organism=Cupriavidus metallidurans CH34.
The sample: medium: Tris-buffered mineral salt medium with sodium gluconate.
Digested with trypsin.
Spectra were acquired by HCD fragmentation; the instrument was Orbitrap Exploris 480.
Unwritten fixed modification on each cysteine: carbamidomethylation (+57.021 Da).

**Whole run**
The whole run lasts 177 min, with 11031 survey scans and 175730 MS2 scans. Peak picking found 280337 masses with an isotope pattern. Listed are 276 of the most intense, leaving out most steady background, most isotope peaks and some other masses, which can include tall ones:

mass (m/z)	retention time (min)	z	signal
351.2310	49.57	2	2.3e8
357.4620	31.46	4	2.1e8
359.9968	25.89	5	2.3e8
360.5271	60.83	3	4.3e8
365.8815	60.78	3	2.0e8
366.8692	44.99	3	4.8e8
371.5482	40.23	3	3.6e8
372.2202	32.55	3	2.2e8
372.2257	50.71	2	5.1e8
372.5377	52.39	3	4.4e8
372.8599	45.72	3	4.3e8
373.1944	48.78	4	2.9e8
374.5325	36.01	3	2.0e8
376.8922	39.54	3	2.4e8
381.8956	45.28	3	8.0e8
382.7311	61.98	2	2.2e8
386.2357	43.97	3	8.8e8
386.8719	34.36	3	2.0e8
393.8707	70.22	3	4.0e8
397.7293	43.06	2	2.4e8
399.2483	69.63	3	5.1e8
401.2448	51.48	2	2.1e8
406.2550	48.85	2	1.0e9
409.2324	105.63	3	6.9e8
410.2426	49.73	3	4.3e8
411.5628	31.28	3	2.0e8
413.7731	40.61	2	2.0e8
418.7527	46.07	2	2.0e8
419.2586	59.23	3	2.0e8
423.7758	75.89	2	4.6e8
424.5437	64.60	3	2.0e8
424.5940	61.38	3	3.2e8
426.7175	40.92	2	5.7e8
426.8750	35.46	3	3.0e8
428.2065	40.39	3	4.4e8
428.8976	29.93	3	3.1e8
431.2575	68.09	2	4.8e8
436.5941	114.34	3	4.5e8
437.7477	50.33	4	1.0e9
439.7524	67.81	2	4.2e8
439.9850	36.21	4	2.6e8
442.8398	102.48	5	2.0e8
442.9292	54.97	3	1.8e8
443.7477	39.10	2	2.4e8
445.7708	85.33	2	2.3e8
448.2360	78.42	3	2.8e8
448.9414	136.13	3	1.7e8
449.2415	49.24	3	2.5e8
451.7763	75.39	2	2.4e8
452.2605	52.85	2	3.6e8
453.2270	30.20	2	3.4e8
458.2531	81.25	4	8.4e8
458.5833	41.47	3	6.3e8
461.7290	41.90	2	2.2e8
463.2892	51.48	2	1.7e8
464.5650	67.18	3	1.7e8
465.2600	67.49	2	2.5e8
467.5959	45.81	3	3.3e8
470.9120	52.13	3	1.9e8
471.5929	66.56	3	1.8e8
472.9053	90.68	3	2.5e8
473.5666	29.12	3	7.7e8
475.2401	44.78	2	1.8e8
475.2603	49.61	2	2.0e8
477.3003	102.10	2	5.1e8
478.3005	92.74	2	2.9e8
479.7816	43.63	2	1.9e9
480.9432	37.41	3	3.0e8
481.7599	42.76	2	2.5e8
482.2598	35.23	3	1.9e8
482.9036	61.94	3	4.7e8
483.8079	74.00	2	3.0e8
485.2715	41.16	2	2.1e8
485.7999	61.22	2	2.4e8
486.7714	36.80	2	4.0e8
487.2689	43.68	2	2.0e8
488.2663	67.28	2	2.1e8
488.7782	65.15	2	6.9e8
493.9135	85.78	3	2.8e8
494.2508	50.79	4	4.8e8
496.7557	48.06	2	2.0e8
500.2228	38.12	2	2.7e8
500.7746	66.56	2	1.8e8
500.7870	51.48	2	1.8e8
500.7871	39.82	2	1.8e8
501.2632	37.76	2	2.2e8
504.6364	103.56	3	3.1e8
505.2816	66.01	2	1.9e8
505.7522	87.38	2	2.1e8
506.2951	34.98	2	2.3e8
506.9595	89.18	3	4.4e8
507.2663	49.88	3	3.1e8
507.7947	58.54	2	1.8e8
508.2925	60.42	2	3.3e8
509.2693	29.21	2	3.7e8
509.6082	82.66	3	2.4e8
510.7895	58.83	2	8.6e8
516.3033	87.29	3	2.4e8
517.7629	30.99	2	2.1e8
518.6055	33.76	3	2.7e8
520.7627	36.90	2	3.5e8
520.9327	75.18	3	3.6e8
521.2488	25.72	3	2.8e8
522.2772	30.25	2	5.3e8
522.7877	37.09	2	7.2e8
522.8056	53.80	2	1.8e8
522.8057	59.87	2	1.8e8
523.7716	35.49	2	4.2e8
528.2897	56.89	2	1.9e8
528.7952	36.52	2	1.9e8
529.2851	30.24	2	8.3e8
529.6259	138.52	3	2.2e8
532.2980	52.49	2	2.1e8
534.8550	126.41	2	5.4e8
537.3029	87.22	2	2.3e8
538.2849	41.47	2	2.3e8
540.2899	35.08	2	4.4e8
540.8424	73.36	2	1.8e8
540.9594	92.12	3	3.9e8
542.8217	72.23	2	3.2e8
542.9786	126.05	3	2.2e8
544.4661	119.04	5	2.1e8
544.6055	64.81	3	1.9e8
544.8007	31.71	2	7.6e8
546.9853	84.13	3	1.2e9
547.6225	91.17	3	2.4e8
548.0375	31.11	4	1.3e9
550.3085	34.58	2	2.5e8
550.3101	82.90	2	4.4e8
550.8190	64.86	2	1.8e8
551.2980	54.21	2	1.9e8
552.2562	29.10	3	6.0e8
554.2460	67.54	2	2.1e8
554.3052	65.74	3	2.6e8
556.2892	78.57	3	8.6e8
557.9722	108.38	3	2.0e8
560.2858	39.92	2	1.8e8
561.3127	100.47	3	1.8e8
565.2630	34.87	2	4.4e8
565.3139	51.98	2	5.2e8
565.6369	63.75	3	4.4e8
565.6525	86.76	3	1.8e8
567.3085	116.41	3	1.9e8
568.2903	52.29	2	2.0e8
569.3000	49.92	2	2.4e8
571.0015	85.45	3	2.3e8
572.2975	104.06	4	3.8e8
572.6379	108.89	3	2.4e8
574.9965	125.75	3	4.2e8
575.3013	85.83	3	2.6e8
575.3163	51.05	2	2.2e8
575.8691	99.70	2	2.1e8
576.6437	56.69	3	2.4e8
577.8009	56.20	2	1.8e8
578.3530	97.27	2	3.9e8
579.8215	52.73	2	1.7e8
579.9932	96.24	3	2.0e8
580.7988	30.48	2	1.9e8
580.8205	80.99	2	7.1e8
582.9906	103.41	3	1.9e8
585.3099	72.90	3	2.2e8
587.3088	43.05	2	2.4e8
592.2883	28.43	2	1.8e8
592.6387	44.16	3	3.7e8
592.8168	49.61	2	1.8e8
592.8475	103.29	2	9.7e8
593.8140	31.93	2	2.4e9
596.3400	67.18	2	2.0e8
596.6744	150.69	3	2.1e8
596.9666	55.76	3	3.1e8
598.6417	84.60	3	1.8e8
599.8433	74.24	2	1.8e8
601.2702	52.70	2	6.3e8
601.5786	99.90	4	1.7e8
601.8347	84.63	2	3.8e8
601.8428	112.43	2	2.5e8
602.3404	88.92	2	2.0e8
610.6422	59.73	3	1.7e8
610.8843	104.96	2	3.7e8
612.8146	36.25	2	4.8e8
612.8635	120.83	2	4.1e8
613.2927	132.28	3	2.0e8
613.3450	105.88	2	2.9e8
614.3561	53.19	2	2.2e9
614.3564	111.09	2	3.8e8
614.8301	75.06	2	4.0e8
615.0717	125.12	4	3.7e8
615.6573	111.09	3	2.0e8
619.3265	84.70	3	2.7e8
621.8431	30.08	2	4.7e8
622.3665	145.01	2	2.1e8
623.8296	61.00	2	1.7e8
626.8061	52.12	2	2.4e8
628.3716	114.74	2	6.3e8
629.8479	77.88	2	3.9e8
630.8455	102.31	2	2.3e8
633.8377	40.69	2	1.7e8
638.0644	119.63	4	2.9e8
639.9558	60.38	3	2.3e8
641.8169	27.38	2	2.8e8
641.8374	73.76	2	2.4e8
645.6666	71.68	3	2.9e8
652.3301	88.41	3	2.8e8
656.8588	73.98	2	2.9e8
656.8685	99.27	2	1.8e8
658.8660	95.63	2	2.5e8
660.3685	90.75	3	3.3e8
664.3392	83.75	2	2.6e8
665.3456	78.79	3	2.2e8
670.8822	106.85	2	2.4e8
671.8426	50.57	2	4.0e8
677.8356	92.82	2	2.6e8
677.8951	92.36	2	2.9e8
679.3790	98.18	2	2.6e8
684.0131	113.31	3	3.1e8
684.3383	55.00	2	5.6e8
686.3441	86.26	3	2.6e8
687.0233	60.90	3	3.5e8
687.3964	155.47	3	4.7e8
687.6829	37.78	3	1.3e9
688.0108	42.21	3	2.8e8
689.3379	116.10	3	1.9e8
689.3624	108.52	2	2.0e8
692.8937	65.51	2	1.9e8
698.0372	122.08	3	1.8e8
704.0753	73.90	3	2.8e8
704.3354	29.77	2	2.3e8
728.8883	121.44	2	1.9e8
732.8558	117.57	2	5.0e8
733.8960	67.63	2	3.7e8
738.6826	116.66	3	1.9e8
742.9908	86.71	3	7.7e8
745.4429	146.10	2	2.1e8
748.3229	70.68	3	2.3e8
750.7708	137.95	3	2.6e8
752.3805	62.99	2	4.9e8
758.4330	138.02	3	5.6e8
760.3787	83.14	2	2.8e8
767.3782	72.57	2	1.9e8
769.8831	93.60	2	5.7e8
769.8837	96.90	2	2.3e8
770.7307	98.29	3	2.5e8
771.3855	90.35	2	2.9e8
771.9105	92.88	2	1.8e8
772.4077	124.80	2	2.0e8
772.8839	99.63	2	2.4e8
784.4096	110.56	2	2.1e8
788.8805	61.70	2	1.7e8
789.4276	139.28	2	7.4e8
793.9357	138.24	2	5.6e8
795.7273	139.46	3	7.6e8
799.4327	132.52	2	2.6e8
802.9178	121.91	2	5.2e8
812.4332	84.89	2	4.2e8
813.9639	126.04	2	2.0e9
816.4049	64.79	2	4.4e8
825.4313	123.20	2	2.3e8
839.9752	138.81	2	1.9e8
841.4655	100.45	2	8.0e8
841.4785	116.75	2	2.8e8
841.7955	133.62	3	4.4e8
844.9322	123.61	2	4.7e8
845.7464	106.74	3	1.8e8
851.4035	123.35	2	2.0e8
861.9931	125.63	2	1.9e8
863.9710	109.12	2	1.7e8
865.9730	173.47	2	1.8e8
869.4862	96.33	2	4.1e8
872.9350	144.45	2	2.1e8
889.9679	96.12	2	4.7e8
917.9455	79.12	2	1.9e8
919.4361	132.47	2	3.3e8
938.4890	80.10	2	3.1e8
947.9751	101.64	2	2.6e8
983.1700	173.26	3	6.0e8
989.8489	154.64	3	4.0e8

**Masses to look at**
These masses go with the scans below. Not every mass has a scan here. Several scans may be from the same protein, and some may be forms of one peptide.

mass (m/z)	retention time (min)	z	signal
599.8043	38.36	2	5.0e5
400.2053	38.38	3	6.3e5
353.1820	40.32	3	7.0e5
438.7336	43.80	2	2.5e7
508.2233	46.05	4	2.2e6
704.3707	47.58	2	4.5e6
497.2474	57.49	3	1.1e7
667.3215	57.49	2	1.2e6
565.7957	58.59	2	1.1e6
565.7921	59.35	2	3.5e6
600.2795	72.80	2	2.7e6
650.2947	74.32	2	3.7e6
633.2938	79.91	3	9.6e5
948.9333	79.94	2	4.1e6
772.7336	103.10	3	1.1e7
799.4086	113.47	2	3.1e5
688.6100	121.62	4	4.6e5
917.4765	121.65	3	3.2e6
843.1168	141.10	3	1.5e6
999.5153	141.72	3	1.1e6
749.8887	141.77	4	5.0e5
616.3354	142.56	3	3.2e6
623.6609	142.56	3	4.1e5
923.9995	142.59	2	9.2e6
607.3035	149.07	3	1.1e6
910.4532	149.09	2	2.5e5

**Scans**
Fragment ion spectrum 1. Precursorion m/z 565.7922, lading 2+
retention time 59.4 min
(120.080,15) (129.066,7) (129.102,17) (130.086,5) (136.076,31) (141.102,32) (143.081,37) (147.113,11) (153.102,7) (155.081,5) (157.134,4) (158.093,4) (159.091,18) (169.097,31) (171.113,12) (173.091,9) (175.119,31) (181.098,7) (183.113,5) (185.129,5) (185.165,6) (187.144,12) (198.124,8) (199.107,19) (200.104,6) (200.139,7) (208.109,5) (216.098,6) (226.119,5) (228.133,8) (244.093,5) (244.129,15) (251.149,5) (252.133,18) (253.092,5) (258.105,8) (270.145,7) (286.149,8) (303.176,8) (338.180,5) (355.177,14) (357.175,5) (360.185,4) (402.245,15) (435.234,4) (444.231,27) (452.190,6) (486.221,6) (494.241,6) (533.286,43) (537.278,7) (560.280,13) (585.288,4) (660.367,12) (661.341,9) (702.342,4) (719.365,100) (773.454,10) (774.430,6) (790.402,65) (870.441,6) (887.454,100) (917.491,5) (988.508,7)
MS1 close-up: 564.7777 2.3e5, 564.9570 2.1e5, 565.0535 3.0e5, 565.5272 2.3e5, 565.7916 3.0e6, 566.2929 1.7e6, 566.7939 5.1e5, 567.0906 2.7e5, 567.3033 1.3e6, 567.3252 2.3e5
ID: AATPAWMVQR [99%]
Fragment ions: y1 +R (175.119) | y2 +Q (303.176) | y3 +V (402.245) | y4 +M (533.286) | y5 +W (719.365) | y5^2+ (360.185) | y6 +A (790.402) | y7 +P (887.454) | y7^2+ (444.231) | y8 +T (988.508) | b2 +AA (143.081) | b3 +T (244.129) | y1-NH3 (158.093) | y2-NH3 (286.149) | y5-NH3 (702.342) | b3-H2O (226.119) | int(PA-CO) (141.102) | int(AT-H2O) (155.081) | int(PA) (169.097) | int(TP-CO) (171.113) | int(AT) (173.091) | int(TP-H2O) (181.098) | int(TP) (199.107) | int(VQ-CO) (200.139) | int(VQ) (228.133) | int(ATP-H2O) (252.133) | int(ATP) (270.145) | int(PAW) (355.177) | int(PAWMV) (585.288) | W immonium (159.091)

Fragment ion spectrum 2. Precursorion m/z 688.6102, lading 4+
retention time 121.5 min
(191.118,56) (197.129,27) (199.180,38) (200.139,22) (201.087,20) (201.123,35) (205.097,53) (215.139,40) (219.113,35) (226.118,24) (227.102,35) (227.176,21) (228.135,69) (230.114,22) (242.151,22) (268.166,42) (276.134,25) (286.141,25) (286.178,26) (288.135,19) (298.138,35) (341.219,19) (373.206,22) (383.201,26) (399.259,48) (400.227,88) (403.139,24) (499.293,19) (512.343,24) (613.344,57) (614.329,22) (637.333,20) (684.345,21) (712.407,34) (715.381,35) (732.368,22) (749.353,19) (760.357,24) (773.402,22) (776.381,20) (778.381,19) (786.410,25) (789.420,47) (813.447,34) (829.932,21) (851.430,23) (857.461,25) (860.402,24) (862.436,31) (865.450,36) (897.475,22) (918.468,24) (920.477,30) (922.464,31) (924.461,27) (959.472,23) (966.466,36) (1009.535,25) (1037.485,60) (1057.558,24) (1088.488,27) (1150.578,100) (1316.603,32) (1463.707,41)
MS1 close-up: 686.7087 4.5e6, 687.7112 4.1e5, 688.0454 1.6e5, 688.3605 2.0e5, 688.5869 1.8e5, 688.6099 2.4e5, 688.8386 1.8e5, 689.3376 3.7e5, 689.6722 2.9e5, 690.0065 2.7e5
ID: ITALILDICGGQAGPVDDQTVNVPQR via the M+1 peak [90%]
Fragment ions: y3 +PQR (400.227) | y4 +V (499.293) | y5 +N (613.344) | y6 +V (712.407) | y7 +T (813.447) | y12^2+ (684.345) | b2 +IT (215.139) | b3 +A (286.178) | b4 +L (399.259) | b5 +I (512.343) | y3-NH3 (383.201) | b2-H2O (197.129) | b3-H2O (268.166) | int(AGP) (226.118) | int(CGGQ) (403.139)

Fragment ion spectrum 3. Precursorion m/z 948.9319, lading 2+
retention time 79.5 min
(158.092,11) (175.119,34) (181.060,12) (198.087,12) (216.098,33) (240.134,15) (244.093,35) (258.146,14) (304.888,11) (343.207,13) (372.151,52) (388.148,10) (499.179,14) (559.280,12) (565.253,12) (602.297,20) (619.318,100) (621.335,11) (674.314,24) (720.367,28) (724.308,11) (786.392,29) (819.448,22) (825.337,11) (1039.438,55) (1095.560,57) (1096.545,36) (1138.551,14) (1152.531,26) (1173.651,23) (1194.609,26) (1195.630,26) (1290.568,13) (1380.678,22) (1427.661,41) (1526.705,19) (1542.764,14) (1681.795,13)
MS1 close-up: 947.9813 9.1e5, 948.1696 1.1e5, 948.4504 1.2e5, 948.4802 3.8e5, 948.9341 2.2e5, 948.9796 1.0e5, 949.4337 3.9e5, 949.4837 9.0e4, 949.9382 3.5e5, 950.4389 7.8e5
ID: SQGDEGEVFEVTPPSYR [99%]
Fragment ions: y1 +R (175.119) | y5 (619.318) | y6 +T (720.367) | y7 +V (819.448) | y9 +FE (1095.560) | y10 +V (1194.609) | y12 +GE (1380.678) | y15 +GDE (1681.795) | b2 +SQ (216.098) | b4 +GD (388.148) | y1-NH3 (158.092) | y5-NH3 (602.297) | b2-H2O (198.087) | b5-H2O (499.179)

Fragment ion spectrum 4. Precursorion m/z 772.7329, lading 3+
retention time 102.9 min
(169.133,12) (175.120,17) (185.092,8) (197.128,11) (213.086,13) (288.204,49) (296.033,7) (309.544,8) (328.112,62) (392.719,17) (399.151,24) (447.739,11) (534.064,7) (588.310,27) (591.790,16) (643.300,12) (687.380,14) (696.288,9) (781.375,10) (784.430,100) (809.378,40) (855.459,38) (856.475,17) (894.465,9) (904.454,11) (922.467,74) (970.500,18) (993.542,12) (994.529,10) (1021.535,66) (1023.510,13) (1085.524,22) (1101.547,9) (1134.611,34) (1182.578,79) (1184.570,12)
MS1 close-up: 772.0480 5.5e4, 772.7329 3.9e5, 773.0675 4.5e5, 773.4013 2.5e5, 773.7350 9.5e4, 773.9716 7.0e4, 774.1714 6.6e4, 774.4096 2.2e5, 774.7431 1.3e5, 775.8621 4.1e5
ID: LSEDHGGLLVLPDDAPVGQDIR [99%]
Fragment ions: y1 +R (175.120) | y2 +I (288.204) | y5 +GQD (588.310) | y6 +V (687.380) | y7 +P (784.430) | y7^2+ (392.719) | y8 +A (855.459) | y9 +D (970.500) | y10 +D (1085.524) | y11 +P (1182.578) | y11^2+ (591.790) | b7 (696.288) | b8 +L (809.378) | b9 +L (922.467) | b10 +V (1021.535) | b11 +L (1134.611) | b9-H2O (904.454) | a9 (894.465) | a10 (993.542) | int(PV-CO) (169.133) | int(PD-CO) (185.092) | int(PV) (197.128) | int(PD) (213.086) | int(PDD) (328.112) | int(PDDA) (399.151)

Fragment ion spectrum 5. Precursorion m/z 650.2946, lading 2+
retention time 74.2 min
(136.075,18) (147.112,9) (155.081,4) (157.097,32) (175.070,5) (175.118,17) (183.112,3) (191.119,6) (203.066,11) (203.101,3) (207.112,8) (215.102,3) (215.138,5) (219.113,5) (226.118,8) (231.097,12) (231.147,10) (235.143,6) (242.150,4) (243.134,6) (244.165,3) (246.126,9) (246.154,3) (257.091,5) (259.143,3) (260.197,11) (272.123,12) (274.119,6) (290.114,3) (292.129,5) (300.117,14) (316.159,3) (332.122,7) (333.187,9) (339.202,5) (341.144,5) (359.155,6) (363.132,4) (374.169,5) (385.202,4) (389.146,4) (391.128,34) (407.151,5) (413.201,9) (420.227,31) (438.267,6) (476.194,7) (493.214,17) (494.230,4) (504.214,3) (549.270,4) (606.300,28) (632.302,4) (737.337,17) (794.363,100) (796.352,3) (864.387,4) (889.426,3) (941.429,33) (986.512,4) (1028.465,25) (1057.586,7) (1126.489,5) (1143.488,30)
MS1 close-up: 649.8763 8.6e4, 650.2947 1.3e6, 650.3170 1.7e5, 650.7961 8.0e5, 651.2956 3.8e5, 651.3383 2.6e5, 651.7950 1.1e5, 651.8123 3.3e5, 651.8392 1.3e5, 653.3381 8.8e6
ID: GVDSFGMLCSAR [99%]
Fragment ions: y1 +R (175.118) | y2 +A (246.154) | y3 +S (333.187) | y4 +C (493.214) | y5 +L (606.300) | y6 +M (737.337) | y7 +G (794.363) | y8 +F (941.429) | y9 +S (1028.465) | y10 +D (1143.488) | b2 +GV (157.097) | b3 +D (272.123) | b4 +S (359.155) | y3-NH3 (316.159) | y4-NH3 (476.194) | b4-H2O (341.144) | int(DS-CO) (175.070) | int(DS) (203.066) | int(VD) (215.102) | int(LC-CO) (246.126) | int(LC) (274.119) | int(SFG) (292.129) | int(DSFG) (407.151)

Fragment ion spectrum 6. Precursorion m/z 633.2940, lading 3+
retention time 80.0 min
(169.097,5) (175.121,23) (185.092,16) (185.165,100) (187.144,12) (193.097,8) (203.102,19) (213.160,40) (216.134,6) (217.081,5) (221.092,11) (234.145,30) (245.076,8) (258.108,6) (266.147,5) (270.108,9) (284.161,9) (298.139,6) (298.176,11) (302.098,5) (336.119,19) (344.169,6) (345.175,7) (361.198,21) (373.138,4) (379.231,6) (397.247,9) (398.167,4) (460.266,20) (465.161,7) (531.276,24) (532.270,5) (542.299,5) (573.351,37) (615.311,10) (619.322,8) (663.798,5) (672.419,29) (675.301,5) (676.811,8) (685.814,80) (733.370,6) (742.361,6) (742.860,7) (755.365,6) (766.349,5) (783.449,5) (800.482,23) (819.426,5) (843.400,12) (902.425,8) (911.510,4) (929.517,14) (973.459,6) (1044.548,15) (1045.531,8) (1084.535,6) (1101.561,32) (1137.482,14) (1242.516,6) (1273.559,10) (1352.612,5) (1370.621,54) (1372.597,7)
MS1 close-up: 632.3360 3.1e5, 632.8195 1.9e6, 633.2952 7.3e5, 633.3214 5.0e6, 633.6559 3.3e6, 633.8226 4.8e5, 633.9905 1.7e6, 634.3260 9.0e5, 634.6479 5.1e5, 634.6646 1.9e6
ID: SQGDEGEVFEVTPPSYR via the M+1 peak [40%]
Fragment ions: y1 +R (175.121) | y5 (619.322) | y7 +VT (819.426) | y13^2+ (755.365)

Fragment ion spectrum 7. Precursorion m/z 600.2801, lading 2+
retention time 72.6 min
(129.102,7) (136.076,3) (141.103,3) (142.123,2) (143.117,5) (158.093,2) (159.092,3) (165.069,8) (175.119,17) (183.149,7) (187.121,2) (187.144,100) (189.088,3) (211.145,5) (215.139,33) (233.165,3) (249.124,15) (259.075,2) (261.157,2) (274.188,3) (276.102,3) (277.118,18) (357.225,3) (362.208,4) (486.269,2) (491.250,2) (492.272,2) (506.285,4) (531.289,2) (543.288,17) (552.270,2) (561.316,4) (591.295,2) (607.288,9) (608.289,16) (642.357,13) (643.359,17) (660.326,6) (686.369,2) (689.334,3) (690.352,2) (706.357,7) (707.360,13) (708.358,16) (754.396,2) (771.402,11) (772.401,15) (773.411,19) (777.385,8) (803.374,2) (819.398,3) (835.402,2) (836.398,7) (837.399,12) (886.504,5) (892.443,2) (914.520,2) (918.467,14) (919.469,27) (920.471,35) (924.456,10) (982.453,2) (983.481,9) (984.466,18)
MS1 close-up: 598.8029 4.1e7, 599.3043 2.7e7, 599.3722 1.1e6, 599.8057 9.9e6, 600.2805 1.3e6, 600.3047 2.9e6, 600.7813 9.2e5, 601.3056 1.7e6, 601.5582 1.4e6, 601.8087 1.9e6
ID: M(ox)QFSESWLR [90%]
Fragment ions: y1 +R (175.119) | y4 +SWL (561.316) | y5 +E (690.352) | y6 +S (777.385) | y7 +F (924.456) | b2 +M(ox)Q (276.102) | y1-NH3 (158.093) | b2-NH3 (259.075) | W immonium (159.092)
Probably mixed in: TLFEVGEM(ox)VR (2+), giving b2 (215.139) | y2 (274.188) | b3 (362.208) | b4 (491.250) | y5 (607.288) | y6 (706.357) | y7 (835.402)

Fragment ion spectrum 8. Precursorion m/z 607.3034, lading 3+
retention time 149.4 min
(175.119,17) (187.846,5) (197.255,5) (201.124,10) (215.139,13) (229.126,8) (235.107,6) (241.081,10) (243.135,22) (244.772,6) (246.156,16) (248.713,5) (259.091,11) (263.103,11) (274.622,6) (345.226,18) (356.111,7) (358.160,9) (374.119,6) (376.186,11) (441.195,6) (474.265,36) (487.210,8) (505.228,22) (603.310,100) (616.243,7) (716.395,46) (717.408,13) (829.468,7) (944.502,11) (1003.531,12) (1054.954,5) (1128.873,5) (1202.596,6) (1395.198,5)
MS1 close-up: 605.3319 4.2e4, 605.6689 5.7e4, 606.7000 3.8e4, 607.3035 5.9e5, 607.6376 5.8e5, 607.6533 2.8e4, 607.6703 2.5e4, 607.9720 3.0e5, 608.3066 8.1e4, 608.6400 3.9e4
ID: FDIEIEEDLIEEVAR [99%]
Fragment ions: y1 +R (175.119) | y2 +A (246.156) | y3 +V (345.226) | y4 +E (474.265) | y5 +E (603.310) | y6 +I (716.395) | y7 +L (829.468) | y8 +D (944.502) | y10 +EE (1202.596) | b2 +FD (263.103) | b3 +I (376.186) | b4 +E (505.228) | y2-NH3 (229.126) | b4-H2O (487.210) | a2 (235.107) | int(IE-CO) (215.139) | int(EE-H2O) (241.081) | int(IE) (243.135) | int(EE) (259.091) | int(EED-H2O) (356.111) | int(DIE) (358.160) | int(EED) (374.119)

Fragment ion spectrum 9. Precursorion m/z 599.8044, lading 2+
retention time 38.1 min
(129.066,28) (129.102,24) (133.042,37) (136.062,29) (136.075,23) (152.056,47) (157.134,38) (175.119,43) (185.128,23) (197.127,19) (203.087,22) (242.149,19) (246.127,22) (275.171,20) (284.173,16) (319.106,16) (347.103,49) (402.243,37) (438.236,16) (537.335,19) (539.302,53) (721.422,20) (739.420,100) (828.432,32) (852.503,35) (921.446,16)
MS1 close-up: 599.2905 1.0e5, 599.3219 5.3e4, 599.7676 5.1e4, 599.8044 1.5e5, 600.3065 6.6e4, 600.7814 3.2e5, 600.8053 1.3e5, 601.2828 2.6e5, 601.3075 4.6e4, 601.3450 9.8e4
ID: ADCLSIHGVAR [99%]
Fragment ions: y1 +R (175.119) | y4 +GVA (402.243) | y5 +H (539.302) | y7 +SI (739.420) | y8 +L (852.503) | b3 +ADC (347.103) | a3 (319.106) | C(cam) immonium (133.042)

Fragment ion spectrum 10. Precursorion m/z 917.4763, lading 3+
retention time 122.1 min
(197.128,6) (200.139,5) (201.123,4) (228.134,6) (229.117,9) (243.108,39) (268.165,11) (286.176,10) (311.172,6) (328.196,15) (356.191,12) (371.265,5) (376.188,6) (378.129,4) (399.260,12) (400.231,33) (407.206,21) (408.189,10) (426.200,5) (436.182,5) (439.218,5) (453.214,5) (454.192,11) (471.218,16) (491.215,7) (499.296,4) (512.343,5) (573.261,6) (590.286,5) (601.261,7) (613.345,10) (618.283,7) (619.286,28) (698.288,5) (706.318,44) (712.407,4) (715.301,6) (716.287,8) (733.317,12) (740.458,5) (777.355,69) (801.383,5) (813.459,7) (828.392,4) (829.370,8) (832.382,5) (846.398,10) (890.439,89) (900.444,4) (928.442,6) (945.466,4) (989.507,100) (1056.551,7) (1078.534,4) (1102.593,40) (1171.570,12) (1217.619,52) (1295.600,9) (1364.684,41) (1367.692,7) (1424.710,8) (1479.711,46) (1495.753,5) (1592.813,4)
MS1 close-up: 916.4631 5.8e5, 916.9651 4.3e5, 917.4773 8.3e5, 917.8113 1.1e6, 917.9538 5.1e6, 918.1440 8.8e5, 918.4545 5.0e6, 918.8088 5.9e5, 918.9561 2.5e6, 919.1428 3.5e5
ID: ITALILDICGGQAGPVDDQTVNVPQR [99%]
Fragment ions: y3 +PQR (400.231) | y4 +V (499.296) | y5 +N (613.345) | y6 +V (712.407) | y7 +T (813.459) | y9 +DQ (1056.551) | y10 +D (1171.570) | y12 +PV (1367.692) | y13 +G (1424.710) | y14 +A (1495.753) | b3 +ITA (286.176) | b4 +L (399.260) | b5 +I (512.343) | b7 +LD (740.458) | b2-H2O (197.128) | b3-H2O (268.165) | a4 (371.265)

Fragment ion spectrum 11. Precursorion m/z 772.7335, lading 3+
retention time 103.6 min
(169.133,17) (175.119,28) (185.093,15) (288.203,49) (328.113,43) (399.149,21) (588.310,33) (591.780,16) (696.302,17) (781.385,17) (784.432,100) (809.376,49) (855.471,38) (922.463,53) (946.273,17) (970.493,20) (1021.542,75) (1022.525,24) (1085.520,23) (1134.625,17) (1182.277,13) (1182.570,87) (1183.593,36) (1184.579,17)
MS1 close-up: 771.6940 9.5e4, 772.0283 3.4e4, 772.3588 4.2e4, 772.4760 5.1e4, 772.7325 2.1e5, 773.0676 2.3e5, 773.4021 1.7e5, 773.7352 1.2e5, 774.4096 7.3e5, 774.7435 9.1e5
The same precursor as scan 4. Recurring here: that scan's y1, y2, y5, y7, y8, y9, y10 and y11.
ID: LSEDHGGLLVLPDDAPVGQDIR [99%]
Fragment ions: y1 +R (175.119) | y2 +I (288.203) | y5 +GQD (588.310) | y7 +PV (784.432) | y8 +A (855.471) | y9 +D (970.493) | y10 +D (1085.520) | y11 +P (1182.570) | b7 (696.302) | b8 +L (809.376) | b9 +L (922.463) | b10 +V (1021.542) | b11 +L (1134.625) | a8 (781.385) | int(PDD) (328.113) | int(PDDA) (399.149)

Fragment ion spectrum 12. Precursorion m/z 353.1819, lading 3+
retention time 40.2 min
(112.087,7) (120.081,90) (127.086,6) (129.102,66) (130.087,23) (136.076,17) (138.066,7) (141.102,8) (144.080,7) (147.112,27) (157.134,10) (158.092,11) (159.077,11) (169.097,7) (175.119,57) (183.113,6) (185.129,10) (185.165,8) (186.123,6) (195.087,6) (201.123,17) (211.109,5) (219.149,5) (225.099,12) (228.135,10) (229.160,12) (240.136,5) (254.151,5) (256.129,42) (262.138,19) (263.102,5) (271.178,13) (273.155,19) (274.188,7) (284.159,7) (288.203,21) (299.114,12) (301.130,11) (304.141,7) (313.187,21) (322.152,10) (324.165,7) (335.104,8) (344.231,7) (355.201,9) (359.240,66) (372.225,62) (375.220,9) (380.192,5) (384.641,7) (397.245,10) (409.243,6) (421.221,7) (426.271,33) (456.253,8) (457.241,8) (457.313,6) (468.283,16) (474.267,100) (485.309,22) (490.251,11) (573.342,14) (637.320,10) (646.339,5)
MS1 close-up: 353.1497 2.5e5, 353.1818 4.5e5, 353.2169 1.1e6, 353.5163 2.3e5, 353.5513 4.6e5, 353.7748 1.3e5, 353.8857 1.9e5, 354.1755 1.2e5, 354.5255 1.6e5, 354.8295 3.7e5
ID: PSHVFDLDK [95%]
Fragment ions: y1 +K (147.112) | y2 +D (262.138) | y3 +L (375.220) | y4 +D (490.251) | y5 +F (637.320) | b3 +PSH (322.152) | b4 +V (421.221) | y1-H2O (129.102) | y1-NH3 (130.087) | b3-H2O (304.141) | F immonium (120.081)

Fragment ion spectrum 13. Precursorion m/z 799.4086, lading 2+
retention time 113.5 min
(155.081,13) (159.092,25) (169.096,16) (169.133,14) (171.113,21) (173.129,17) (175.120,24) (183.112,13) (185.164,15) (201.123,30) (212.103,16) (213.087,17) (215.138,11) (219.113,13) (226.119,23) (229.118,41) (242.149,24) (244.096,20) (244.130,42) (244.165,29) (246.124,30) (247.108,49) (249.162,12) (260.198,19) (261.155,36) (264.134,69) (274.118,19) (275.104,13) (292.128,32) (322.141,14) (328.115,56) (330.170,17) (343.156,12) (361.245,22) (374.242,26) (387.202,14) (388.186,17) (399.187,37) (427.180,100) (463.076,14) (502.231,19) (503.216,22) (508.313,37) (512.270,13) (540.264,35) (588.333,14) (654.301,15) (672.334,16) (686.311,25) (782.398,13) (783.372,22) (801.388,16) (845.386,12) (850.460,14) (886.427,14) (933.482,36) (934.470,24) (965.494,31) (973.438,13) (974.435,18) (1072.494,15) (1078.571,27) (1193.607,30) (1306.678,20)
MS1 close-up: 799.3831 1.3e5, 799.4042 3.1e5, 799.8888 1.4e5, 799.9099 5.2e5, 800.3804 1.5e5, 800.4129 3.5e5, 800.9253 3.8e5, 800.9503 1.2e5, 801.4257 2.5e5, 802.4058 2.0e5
ID: QYLDLDDQVFTIK [99%]
Fragment ions: y2 +IK (260.198) | y3 +T (361.245) | y4 +F (508.313) | y7 +DQV (850.460) | y8 +D (965.494) | y9 +L (1078.571) | y10 +D (1193.607) | y11 +L (1306.678) | b2 +QY (292.128) | b2-H2O (274.118) | b2-NH3 (275.104) | b3-H2O (387.202) | b3-NH3 (388.186) | b4-H2O (502.231) | b4-NH3 (503.216) | b8-H2O (973.438) | b9-H2O (1072.494) | a2 (264.134)

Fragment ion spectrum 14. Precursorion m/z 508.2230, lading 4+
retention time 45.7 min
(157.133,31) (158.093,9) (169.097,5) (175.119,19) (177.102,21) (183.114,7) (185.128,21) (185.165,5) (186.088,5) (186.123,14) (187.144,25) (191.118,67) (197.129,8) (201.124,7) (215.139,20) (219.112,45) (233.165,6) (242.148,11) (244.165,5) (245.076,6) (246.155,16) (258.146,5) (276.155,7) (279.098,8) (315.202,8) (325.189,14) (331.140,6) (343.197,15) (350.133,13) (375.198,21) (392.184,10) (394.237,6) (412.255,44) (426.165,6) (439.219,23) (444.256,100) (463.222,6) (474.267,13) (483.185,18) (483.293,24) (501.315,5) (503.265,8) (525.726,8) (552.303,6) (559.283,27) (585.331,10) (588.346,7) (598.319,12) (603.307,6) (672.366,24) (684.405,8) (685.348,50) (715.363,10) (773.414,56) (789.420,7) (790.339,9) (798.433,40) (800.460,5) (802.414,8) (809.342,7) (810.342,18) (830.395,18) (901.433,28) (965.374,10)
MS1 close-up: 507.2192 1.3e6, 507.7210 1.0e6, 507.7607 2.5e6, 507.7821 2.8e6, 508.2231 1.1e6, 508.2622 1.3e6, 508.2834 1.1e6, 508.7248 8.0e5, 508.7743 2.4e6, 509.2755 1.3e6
ID: no reliable match
A peptide near this m/z would explain some peaks: GAITIDPATR (2+), giving y1 (175.119) | b3 (242.148) | b4 (343.197) | y4 (444.256) | y5 (559.283) | y6 (672.366) | y7 (773.414)

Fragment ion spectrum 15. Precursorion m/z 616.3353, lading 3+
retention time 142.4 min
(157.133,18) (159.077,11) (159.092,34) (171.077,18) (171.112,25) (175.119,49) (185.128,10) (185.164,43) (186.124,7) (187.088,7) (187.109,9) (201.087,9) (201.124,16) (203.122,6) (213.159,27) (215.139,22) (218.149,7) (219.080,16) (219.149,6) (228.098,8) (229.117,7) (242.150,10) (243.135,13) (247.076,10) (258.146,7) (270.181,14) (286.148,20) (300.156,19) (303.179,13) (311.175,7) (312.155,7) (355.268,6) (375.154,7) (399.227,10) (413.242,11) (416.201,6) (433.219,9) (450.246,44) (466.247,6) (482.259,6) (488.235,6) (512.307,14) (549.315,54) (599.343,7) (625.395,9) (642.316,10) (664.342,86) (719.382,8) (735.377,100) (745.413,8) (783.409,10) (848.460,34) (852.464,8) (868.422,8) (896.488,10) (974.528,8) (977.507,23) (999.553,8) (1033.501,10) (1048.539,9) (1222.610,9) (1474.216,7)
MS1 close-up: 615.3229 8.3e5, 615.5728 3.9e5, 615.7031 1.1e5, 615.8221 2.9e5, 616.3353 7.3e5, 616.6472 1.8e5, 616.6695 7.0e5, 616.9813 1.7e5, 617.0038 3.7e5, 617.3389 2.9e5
ID: VLGIELSSAEIADVFQR [99%]
Fragment ions: y1 +R (175.119) | y2 +Q (303.179) | y3 +F (450.246) | y4 +V (549.315) | y5 +D (664.342) | y6 +A (735.377) | y7 +I (848.460) | y8 +E (977.507) | y9 +A (1048.539) | y11 +SS (1222.610) | b2 +VL (213.159) | b3 +G (270.181) | b5 +IE (512.307) | b6 +L (625.395) | y2-NH3 (286.148) | y3-NH3 (433.219) | a2 (185.164) | int(IA-CO) (157.133) | int(SA) (159.077) | int(LG) (171.112) | int(IA) (185.128) | int(AE) (201.087) | int(LS) (201.124) | int(IE-CO) (215.139) | int(IE) (243.135) | int(GIE) (300.156) | int(SSAE) (375.154) | int(IADV) (399.227) | int(LGIE) (413.242)

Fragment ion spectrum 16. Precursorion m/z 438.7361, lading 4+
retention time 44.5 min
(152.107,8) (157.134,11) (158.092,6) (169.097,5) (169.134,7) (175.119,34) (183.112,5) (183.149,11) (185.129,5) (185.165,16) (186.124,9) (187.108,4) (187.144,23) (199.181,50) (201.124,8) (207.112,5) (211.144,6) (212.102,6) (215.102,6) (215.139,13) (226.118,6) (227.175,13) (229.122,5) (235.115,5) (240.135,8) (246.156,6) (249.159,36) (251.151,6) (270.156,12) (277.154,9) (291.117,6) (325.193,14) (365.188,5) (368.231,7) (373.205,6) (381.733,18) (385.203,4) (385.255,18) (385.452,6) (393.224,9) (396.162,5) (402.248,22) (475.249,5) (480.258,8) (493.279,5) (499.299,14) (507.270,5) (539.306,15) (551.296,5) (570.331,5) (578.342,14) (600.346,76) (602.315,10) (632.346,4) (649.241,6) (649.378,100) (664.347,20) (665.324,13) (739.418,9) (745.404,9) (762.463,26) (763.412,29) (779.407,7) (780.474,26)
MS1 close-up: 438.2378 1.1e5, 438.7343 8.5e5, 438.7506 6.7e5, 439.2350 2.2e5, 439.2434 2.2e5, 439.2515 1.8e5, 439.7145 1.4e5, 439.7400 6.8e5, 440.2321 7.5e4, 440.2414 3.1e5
Against scan 9, the neutral mass is about 553.32 Da heavier. Recurring here: scan 9's y1, y4, y5 and y7.
ID: LTPNKADCLSIHGVAR [90%]
Fragment ions: y1 +R (175.119) | y2 +A (246.156) | y4 +GV (402.248) | y5 +H (539.306) | y5^2+ (270.156) | y7 +SI (739.418) | y14^4+ (385.203) | b2 +LT (215.139) | y1-NH3 (158.092) | a2 (187.144) | y14^4+ M+1 (385.452)

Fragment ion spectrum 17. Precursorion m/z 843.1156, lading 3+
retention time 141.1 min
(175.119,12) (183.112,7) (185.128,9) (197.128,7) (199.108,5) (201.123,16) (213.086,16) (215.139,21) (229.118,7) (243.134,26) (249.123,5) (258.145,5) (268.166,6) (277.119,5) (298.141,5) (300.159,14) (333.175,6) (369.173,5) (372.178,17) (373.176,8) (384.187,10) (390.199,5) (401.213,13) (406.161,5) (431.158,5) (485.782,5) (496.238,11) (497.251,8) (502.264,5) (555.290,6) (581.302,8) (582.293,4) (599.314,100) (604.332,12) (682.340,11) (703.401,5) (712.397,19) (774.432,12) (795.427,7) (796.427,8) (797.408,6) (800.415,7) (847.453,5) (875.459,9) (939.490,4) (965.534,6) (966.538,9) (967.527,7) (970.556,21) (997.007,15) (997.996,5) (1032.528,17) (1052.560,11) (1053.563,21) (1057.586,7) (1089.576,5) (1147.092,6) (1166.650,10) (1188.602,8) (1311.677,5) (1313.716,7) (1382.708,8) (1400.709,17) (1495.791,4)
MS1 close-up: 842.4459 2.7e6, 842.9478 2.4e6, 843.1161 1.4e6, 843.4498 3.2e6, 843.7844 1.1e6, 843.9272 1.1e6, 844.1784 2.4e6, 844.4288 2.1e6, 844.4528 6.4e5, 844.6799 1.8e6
ID: EVSALTGAALTLPDMSPVAVTIQDK [90%]
Fragment ions: y3 +QDK (390.199) | y5 +TI (604.332) | y6 +V (703.401) | y7 +A (774.432) | y9 +PV (970.556) | y9^2+ (485.782) | y10 +S (1057.586) | y13 +PDM (1400.709) | b2 +EV (229.118) | b9 (800.415) | y3-NH3 (373.176) | y13-H2O (1382.708) | y14-H2O (1495.791) | b3-H2O (298.141) | b4-H2O (369.173) | a2 (201.123) | int(VSA) (258.145) | int(PVA) (268.166) | int(PDMS) (431.158)
Probably mixed in: LEEFLSGILSVYGEK (2+), giving b2 (243.134) | y3 (333.175) | b3 (372.178) | y4 (496.238) | y6 (682.340) | y7 (795.427) | y9 (965.534) | y10 (1052.560) | b10 (1089.576)

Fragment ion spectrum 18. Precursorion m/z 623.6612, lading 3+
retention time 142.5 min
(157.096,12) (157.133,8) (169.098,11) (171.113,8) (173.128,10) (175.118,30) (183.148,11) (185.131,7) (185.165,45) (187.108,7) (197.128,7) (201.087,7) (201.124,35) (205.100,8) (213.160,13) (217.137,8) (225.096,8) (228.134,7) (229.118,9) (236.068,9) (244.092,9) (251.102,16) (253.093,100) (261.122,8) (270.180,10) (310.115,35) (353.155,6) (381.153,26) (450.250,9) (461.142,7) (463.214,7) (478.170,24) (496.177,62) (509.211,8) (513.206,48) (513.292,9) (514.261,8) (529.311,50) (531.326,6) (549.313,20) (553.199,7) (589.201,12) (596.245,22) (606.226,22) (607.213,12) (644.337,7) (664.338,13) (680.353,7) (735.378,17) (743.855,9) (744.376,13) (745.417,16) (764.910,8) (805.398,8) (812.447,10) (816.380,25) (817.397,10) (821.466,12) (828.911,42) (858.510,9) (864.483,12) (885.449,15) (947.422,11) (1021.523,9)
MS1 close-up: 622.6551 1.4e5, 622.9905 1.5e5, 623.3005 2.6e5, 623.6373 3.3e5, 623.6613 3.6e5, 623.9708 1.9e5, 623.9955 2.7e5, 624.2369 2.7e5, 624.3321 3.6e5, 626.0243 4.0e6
Against scan 15, this peptide measures about 21.98 Da heavier. The peaks in common include that scan's b2, b3, y1, y3, y4, y5 and y6.
ID: VLGIELSSAEIADVFQR with a sodium ion in place of a proton (+21.982 Da); the site is not settled [90%]
Fragment ions: y1 +R (175.118) | y3 +FQ (450.250) | y4 +V (549.313) | y5 +D (664.338) | y6 +A (735.378) | y13^2+ (743.855) | y15^2+ +GI (828.911) | y16^2+ +L (885.449) | b2 +VL (213.160) | b3 +G (270.180) | b10 (1021.523) | a2 (185.165)

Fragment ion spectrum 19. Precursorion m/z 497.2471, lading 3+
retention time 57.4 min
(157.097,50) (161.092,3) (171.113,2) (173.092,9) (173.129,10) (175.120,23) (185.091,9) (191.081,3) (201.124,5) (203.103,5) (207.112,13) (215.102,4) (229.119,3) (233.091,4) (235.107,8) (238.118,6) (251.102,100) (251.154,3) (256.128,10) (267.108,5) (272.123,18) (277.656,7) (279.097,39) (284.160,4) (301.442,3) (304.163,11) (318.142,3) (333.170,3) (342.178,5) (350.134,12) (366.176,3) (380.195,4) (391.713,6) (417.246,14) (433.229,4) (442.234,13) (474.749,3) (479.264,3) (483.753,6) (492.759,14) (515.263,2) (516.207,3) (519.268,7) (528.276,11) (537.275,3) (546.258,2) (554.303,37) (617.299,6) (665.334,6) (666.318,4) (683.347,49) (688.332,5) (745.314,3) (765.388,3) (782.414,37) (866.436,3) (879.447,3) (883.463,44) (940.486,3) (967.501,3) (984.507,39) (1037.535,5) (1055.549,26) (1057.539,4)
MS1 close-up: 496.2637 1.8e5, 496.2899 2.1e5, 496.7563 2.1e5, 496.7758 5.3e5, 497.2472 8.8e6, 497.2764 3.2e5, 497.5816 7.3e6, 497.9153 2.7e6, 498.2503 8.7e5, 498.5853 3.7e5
ID: GVDYATTVEHIER [99%]
Fragment ions: y1 +R (175.120) | y2 +E (304.163) | y3 +I (417.246) | y4 +H (554.303) | y4^2+ (277.656) | y5 +E (683.347) | y5^2+ (342.178) | y6 +V (782.414) | y6^2+ (391.713) | y7 +T (883.463) | y7^2+ (442.234) | y8 +T (984.507) | y8^2+ (492.759) | y9 +A (1055.549) | y9^2+ (528.276) | b2 +GV (157.097) | b3 +D (272.123) | y4-NH3 (537.275) | y5-H2O (665.334) | y5-NH3 (666.318) | y5-H2O^2+ (333.170) | y6-NH3 (765.388) | y7-NH3 (866.436) | y7-H2O^2+ (433.229) | y8-H2O^2+ (483.753) | y9-H2O (1037.535) | y9-H2O^2+ (519.268) | int(AT) (173.092) | int(TV-CO) (173.129) | int(TT-H2O) (185.091) | int(TV) (201.124) | int(TT) (203.103) | int(YA-CO) (207.112) | int(VD) (215.102) | int(VE) (229.119) | int(YA) (235.107) | int(DY-CO) (251.102) | int(EH) (267.108) | int(DY) (279.097) | int(DYA) (350.134) | int(VEH) (366.176) | int(EHI) (380.195) | int(VEHI) (479.264)

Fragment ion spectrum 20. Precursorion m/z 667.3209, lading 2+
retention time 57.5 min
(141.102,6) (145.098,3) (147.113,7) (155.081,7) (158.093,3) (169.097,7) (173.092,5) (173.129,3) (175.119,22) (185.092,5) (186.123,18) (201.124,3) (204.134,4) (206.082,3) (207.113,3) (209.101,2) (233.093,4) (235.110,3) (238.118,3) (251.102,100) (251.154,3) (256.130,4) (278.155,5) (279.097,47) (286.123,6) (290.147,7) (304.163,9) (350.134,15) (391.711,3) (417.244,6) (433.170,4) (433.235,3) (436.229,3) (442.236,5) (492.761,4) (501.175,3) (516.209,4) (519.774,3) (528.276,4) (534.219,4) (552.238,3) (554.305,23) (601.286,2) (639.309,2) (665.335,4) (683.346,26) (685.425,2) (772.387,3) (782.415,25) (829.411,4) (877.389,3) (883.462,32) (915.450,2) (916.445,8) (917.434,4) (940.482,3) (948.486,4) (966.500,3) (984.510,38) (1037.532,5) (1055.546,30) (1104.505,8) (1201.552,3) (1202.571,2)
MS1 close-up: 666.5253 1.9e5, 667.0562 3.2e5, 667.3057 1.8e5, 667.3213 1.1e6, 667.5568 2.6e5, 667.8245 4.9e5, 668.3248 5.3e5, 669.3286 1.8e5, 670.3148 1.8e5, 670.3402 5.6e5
Compared with scan 19, this peptide measures about 156.09 Da lighter. The two peak together, so the shorter may have broken off the longer in the ion source. The peaks in common include scan 19's y6, y6^2+, y7, y7^2+, y8, y8^2+, y9 and y9^2+.
ID: DYATTVEHIER [99%]
Fragment ions: y1 +R (175.119) | y2 +E (304.163) | y3 +I (417.244) | y4 +H (554.305) | y5 +E (683.346) | y6 +V (782.415) | y6^2+ (391.711) | y7 +T (883.462) | y7^2+ (442.236) | y8 +T (984.510) | y8^2+ (492.761) | y9 +A (1055.546) | y9^2+ (528.276) | b2 +DY (279.097) | b3 +A (350.134) | y1-NH3 (158.093) | y5-H2O (665.335) | y8-H2O (966.500) | y9-H2O (1037.532) | b4-H2O (433.170) | b5-H2O (534.219) | a2 (251.102) | int(AT-CO) (145.098) | int(AT-H2O) (155.081) | int(AT) (173.092) | int(TV-CO) (173.129) | int(TV) (201.124)

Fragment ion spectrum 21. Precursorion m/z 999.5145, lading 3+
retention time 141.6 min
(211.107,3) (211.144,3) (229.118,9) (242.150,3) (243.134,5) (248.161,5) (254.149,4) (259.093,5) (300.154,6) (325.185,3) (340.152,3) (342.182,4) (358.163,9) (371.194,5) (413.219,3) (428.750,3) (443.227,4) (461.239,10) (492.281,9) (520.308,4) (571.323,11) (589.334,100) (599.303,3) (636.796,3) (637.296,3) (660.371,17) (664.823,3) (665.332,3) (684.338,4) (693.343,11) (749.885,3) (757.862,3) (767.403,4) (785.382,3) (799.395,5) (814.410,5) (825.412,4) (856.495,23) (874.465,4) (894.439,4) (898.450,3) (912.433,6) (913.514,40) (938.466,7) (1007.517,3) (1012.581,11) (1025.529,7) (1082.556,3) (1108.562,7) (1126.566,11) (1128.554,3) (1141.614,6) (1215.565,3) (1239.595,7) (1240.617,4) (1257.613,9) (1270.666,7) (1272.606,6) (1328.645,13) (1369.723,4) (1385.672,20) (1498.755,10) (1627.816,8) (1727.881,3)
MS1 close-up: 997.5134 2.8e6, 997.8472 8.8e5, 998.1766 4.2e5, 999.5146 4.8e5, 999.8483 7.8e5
ID: ISTDALSHSLTMAGLEVEEVGPVAPPFTK [99%]
Fragment ions: y2 +TK (248.161) | y4 +PF (492.281) | y5 +P (589.334) | y6 +A (660.371) | y8 +PV (856.495) | y8^2+ (428.750) | y9 +G (913.514) | y10 +V (1012.581) | y11 +E (1141.614) | y11^2+ (571.323) | y12 +E (1270.666) | y13 +V (1369.723) | b8 (825.412) | b9 +S (912.433) | b10 +L (1025.529) | b11 +T (1126.566) | b12 +M (1257.613) | b13 +A (1328.645) | b13^2+ (664.823) | b14 +G (1385.672) | b14^2+ (693.343) | b15 +L (1498.755) | b15^2+ (749.885) | b16 +E (1627.816) | b16^2+ (814.410) | b9-H2O (894.439) | b10-H2O (1007.517) | b11-H2O (1108.562) | b12-H2O (1239.595) | b14-H2O^2+ (684.338) | int(EV-H2O) (211.107) | int(EV) (229.118) | int(AGL) (242.150) | int(LE) (243.134) | int(VGP) (254.149) | int(EE) (259.093) | int(DAL) (300.154) | int(GPVA) (325.185) | int(EVE-H2O) (340.152) | int(PPF) (342.182) | int(EVE) (358.163) | int(AGLE) (371.194) | int(APPF) (413.219) | int(PPFT) (443.227)

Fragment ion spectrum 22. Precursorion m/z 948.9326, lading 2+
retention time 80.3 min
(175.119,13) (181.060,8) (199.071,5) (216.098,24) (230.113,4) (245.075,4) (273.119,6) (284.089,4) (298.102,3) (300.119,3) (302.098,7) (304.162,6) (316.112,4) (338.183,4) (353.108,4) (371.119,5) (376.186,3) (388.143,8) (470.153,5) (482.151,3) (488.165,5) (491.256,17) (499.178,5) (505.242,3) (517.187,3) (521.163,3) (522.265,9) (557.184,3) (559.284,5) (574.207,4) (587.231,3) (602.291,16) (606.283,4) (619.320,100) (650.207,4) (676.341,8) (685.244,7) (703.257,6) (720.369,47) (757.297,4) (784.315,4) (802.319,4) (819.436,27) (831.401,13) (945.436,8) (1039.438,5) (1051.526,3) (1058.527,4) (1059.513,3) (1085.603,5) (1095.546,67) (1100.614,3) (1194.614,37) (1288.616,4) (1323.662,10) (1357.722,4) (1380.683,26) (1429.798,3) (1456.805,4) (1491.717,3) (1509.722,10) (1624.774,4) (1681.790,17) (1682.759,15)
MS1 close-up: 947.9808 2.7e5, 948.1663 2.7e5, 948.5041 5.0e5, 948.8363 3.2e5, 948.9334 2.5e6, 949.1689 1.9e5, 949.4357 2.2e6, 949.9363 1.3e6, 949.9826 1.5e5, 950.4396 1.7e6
Same precursor as scan 3. The peaks in common include scan 3's y1, y5, y6, y7, y9, y10, y12 and y15.
ID: SQGDEGEVFEVTPPSYR [99%]
Fragment ions: y1 +R (175.119) | y2 +Y (338.183) | y4 +PS (522.265) | y5 +P (619.320) | y6 +T (720.369) | y7 +V (819.436) | y9 +FE (1095.546) | y10 +V (1194.614) | y11 +E (1323.662) | y12 +G (1380.683) | y13 +E (1509.722) | y15 +GD (1681.790) | b2 +SQ (216.098) | b3 +G (273.119) | b4 +D (388.143) | b5 +E (517.187) | b6 +G (574.207) | b7 +E (703.257) | b8 +V (802.319) | y4-NH3 (505.242) | y5-NH3 (602.291) | y13-H2O (1491.717) | b2-NH3 (199.071) | b4-NH3 (371.119) | b5-H2O (499.178) | b6-NH3 (557.184) | b7-H2O (685.244) | b8-H2O (784.315) | int(DE) (245.075) | int(GDE-H2O) (284.089) | int(EGE-H2O) (298.102) | int(GDE) (302.098) | int(EGE) (316.112) | int(EVF) (376.186)

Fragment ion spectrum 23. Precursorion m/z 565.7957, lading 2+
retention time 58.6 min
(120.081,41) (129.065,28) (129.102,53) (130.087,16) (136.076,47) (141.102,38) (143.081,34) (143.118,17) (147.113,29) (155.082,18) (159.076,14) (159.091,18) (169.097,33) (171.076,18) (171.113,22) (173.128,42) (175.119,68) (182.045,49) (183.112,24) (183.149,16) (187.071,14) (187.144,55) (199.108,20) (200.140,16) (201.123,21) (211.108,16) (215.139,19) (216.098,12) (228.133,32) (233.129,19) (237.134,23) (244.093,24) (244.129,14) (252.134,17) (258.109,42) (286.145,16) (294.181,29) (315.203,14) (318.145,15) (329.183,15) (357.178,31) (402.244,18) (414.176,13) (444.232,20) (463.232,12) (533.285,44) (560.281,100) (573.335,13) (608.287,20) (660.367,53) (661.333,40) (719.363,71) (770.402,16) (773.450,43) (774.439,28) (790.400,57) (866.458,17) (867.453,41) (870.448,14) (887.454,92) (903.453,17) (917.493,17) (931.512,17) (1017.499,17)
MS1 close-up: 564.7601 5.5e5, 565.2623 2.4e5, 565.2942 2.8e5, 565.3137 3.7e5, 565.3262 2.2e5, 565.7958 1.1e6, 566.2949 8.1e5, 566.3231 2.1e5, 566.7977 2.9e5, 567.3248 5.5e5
Same precursor as scan 1. Shared peaks include scan 1's b3, y1, y3, y4, y5, y6, y7 and y7^2+.
ID: AATPAWMVQR [90%]
Fragment ions: y1 +R (175.119) | y3 +VQ (402.244) | y4 +M (533.285) | y5 +W (719.363) | y6 +A (790.400) | y7 +P (887.454) | y7^2+ (444.232) | b2 +AA (143.081) | b3 +T (244.129) | W immonium (159.091)

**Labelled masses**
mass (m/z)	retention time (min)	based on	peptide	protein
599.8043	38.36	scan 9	ADCLSIHGVAR	pheT
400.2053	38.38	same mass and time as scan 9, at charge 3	ADCLSIHGVAR	pheT
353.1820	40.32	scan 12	PSHVFDLDK	pheT
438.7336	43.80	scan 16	LTPNKADCLSIHGVAR	pheT
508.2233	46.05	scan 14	unassigned	-
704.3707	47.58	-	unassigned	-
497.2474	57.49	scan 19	GVDYATTVEHIER	pheT
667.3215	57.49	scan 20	DYATTVEHIER	pheT
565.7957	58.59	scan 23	AATPAWMVQR	pheT
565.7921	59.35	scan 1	AATPAWMVQR	pheT
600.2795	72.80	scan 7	M(ox)QFSESWLR	pheT
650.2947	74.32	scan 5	GVDSFGMLCSAR	pheT
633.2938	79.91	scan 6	SQGDEGEVFEVTPPSYR via the M+1 peak (only a guess)	pheT, if the peptide is right
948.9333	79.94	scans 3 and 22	SQGDEGEVFEVTPPSYR	pheT
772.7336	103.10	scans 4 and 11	LSEDHGGLLVLPDDAPVGQDIR	pheT
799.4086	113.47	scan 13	QYLDLDDQVFTIK	pheT
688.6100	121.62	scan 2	ITALILDICGGQAGPVDDQTVNVPQR via the M+1 peak	pheT
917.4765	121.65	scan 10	ITALILDICGGQAGPVDDQTVNVPQR	pheT
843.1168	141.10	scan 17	EVSALTGAALTLPDMSPVAVTIQDK	pheT
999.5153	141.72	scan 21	ISTDALSHSLTMAGLEVEEVGPVAPPFTK	pheT
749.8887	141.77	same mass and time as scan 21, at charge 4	ISTDALSHSLTMAGLEVEEVGPVAPPFTK	pheT
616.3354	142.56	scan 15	VLGIELSSAEIADVFQR	pheT
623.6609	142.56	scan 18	VLGIELSSAEIADVFQR plus a sodium ion in place of a proton (+21.982 Da), site not determined	pheT
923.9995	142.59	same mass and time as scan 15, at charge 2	VLGIELSSAEIADVFQR	pheT
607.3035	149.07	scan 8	FDIEIEEDLIEEVAR	pheT
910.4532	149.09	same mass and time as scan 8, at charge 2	FDIEIEEDLIEEVAR	pheT

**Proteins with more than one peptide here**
- Scans 1, 2, 3, 4, 5, 7, 8, 9, 10, 11, 12, 13, 15, 16, 17, 18, 19, 20, 21, 22 and 23: 16 peptides of Phenylalanine--tRNA ligase beta subunit (pheT, Q1LP75). These scans cover residues 1-9, 17-45, 119-130, 134-209, 235-244, 270-278, 370-408, 421-437 and 445-476 of its 815 residues. Scan 6 may belong here too.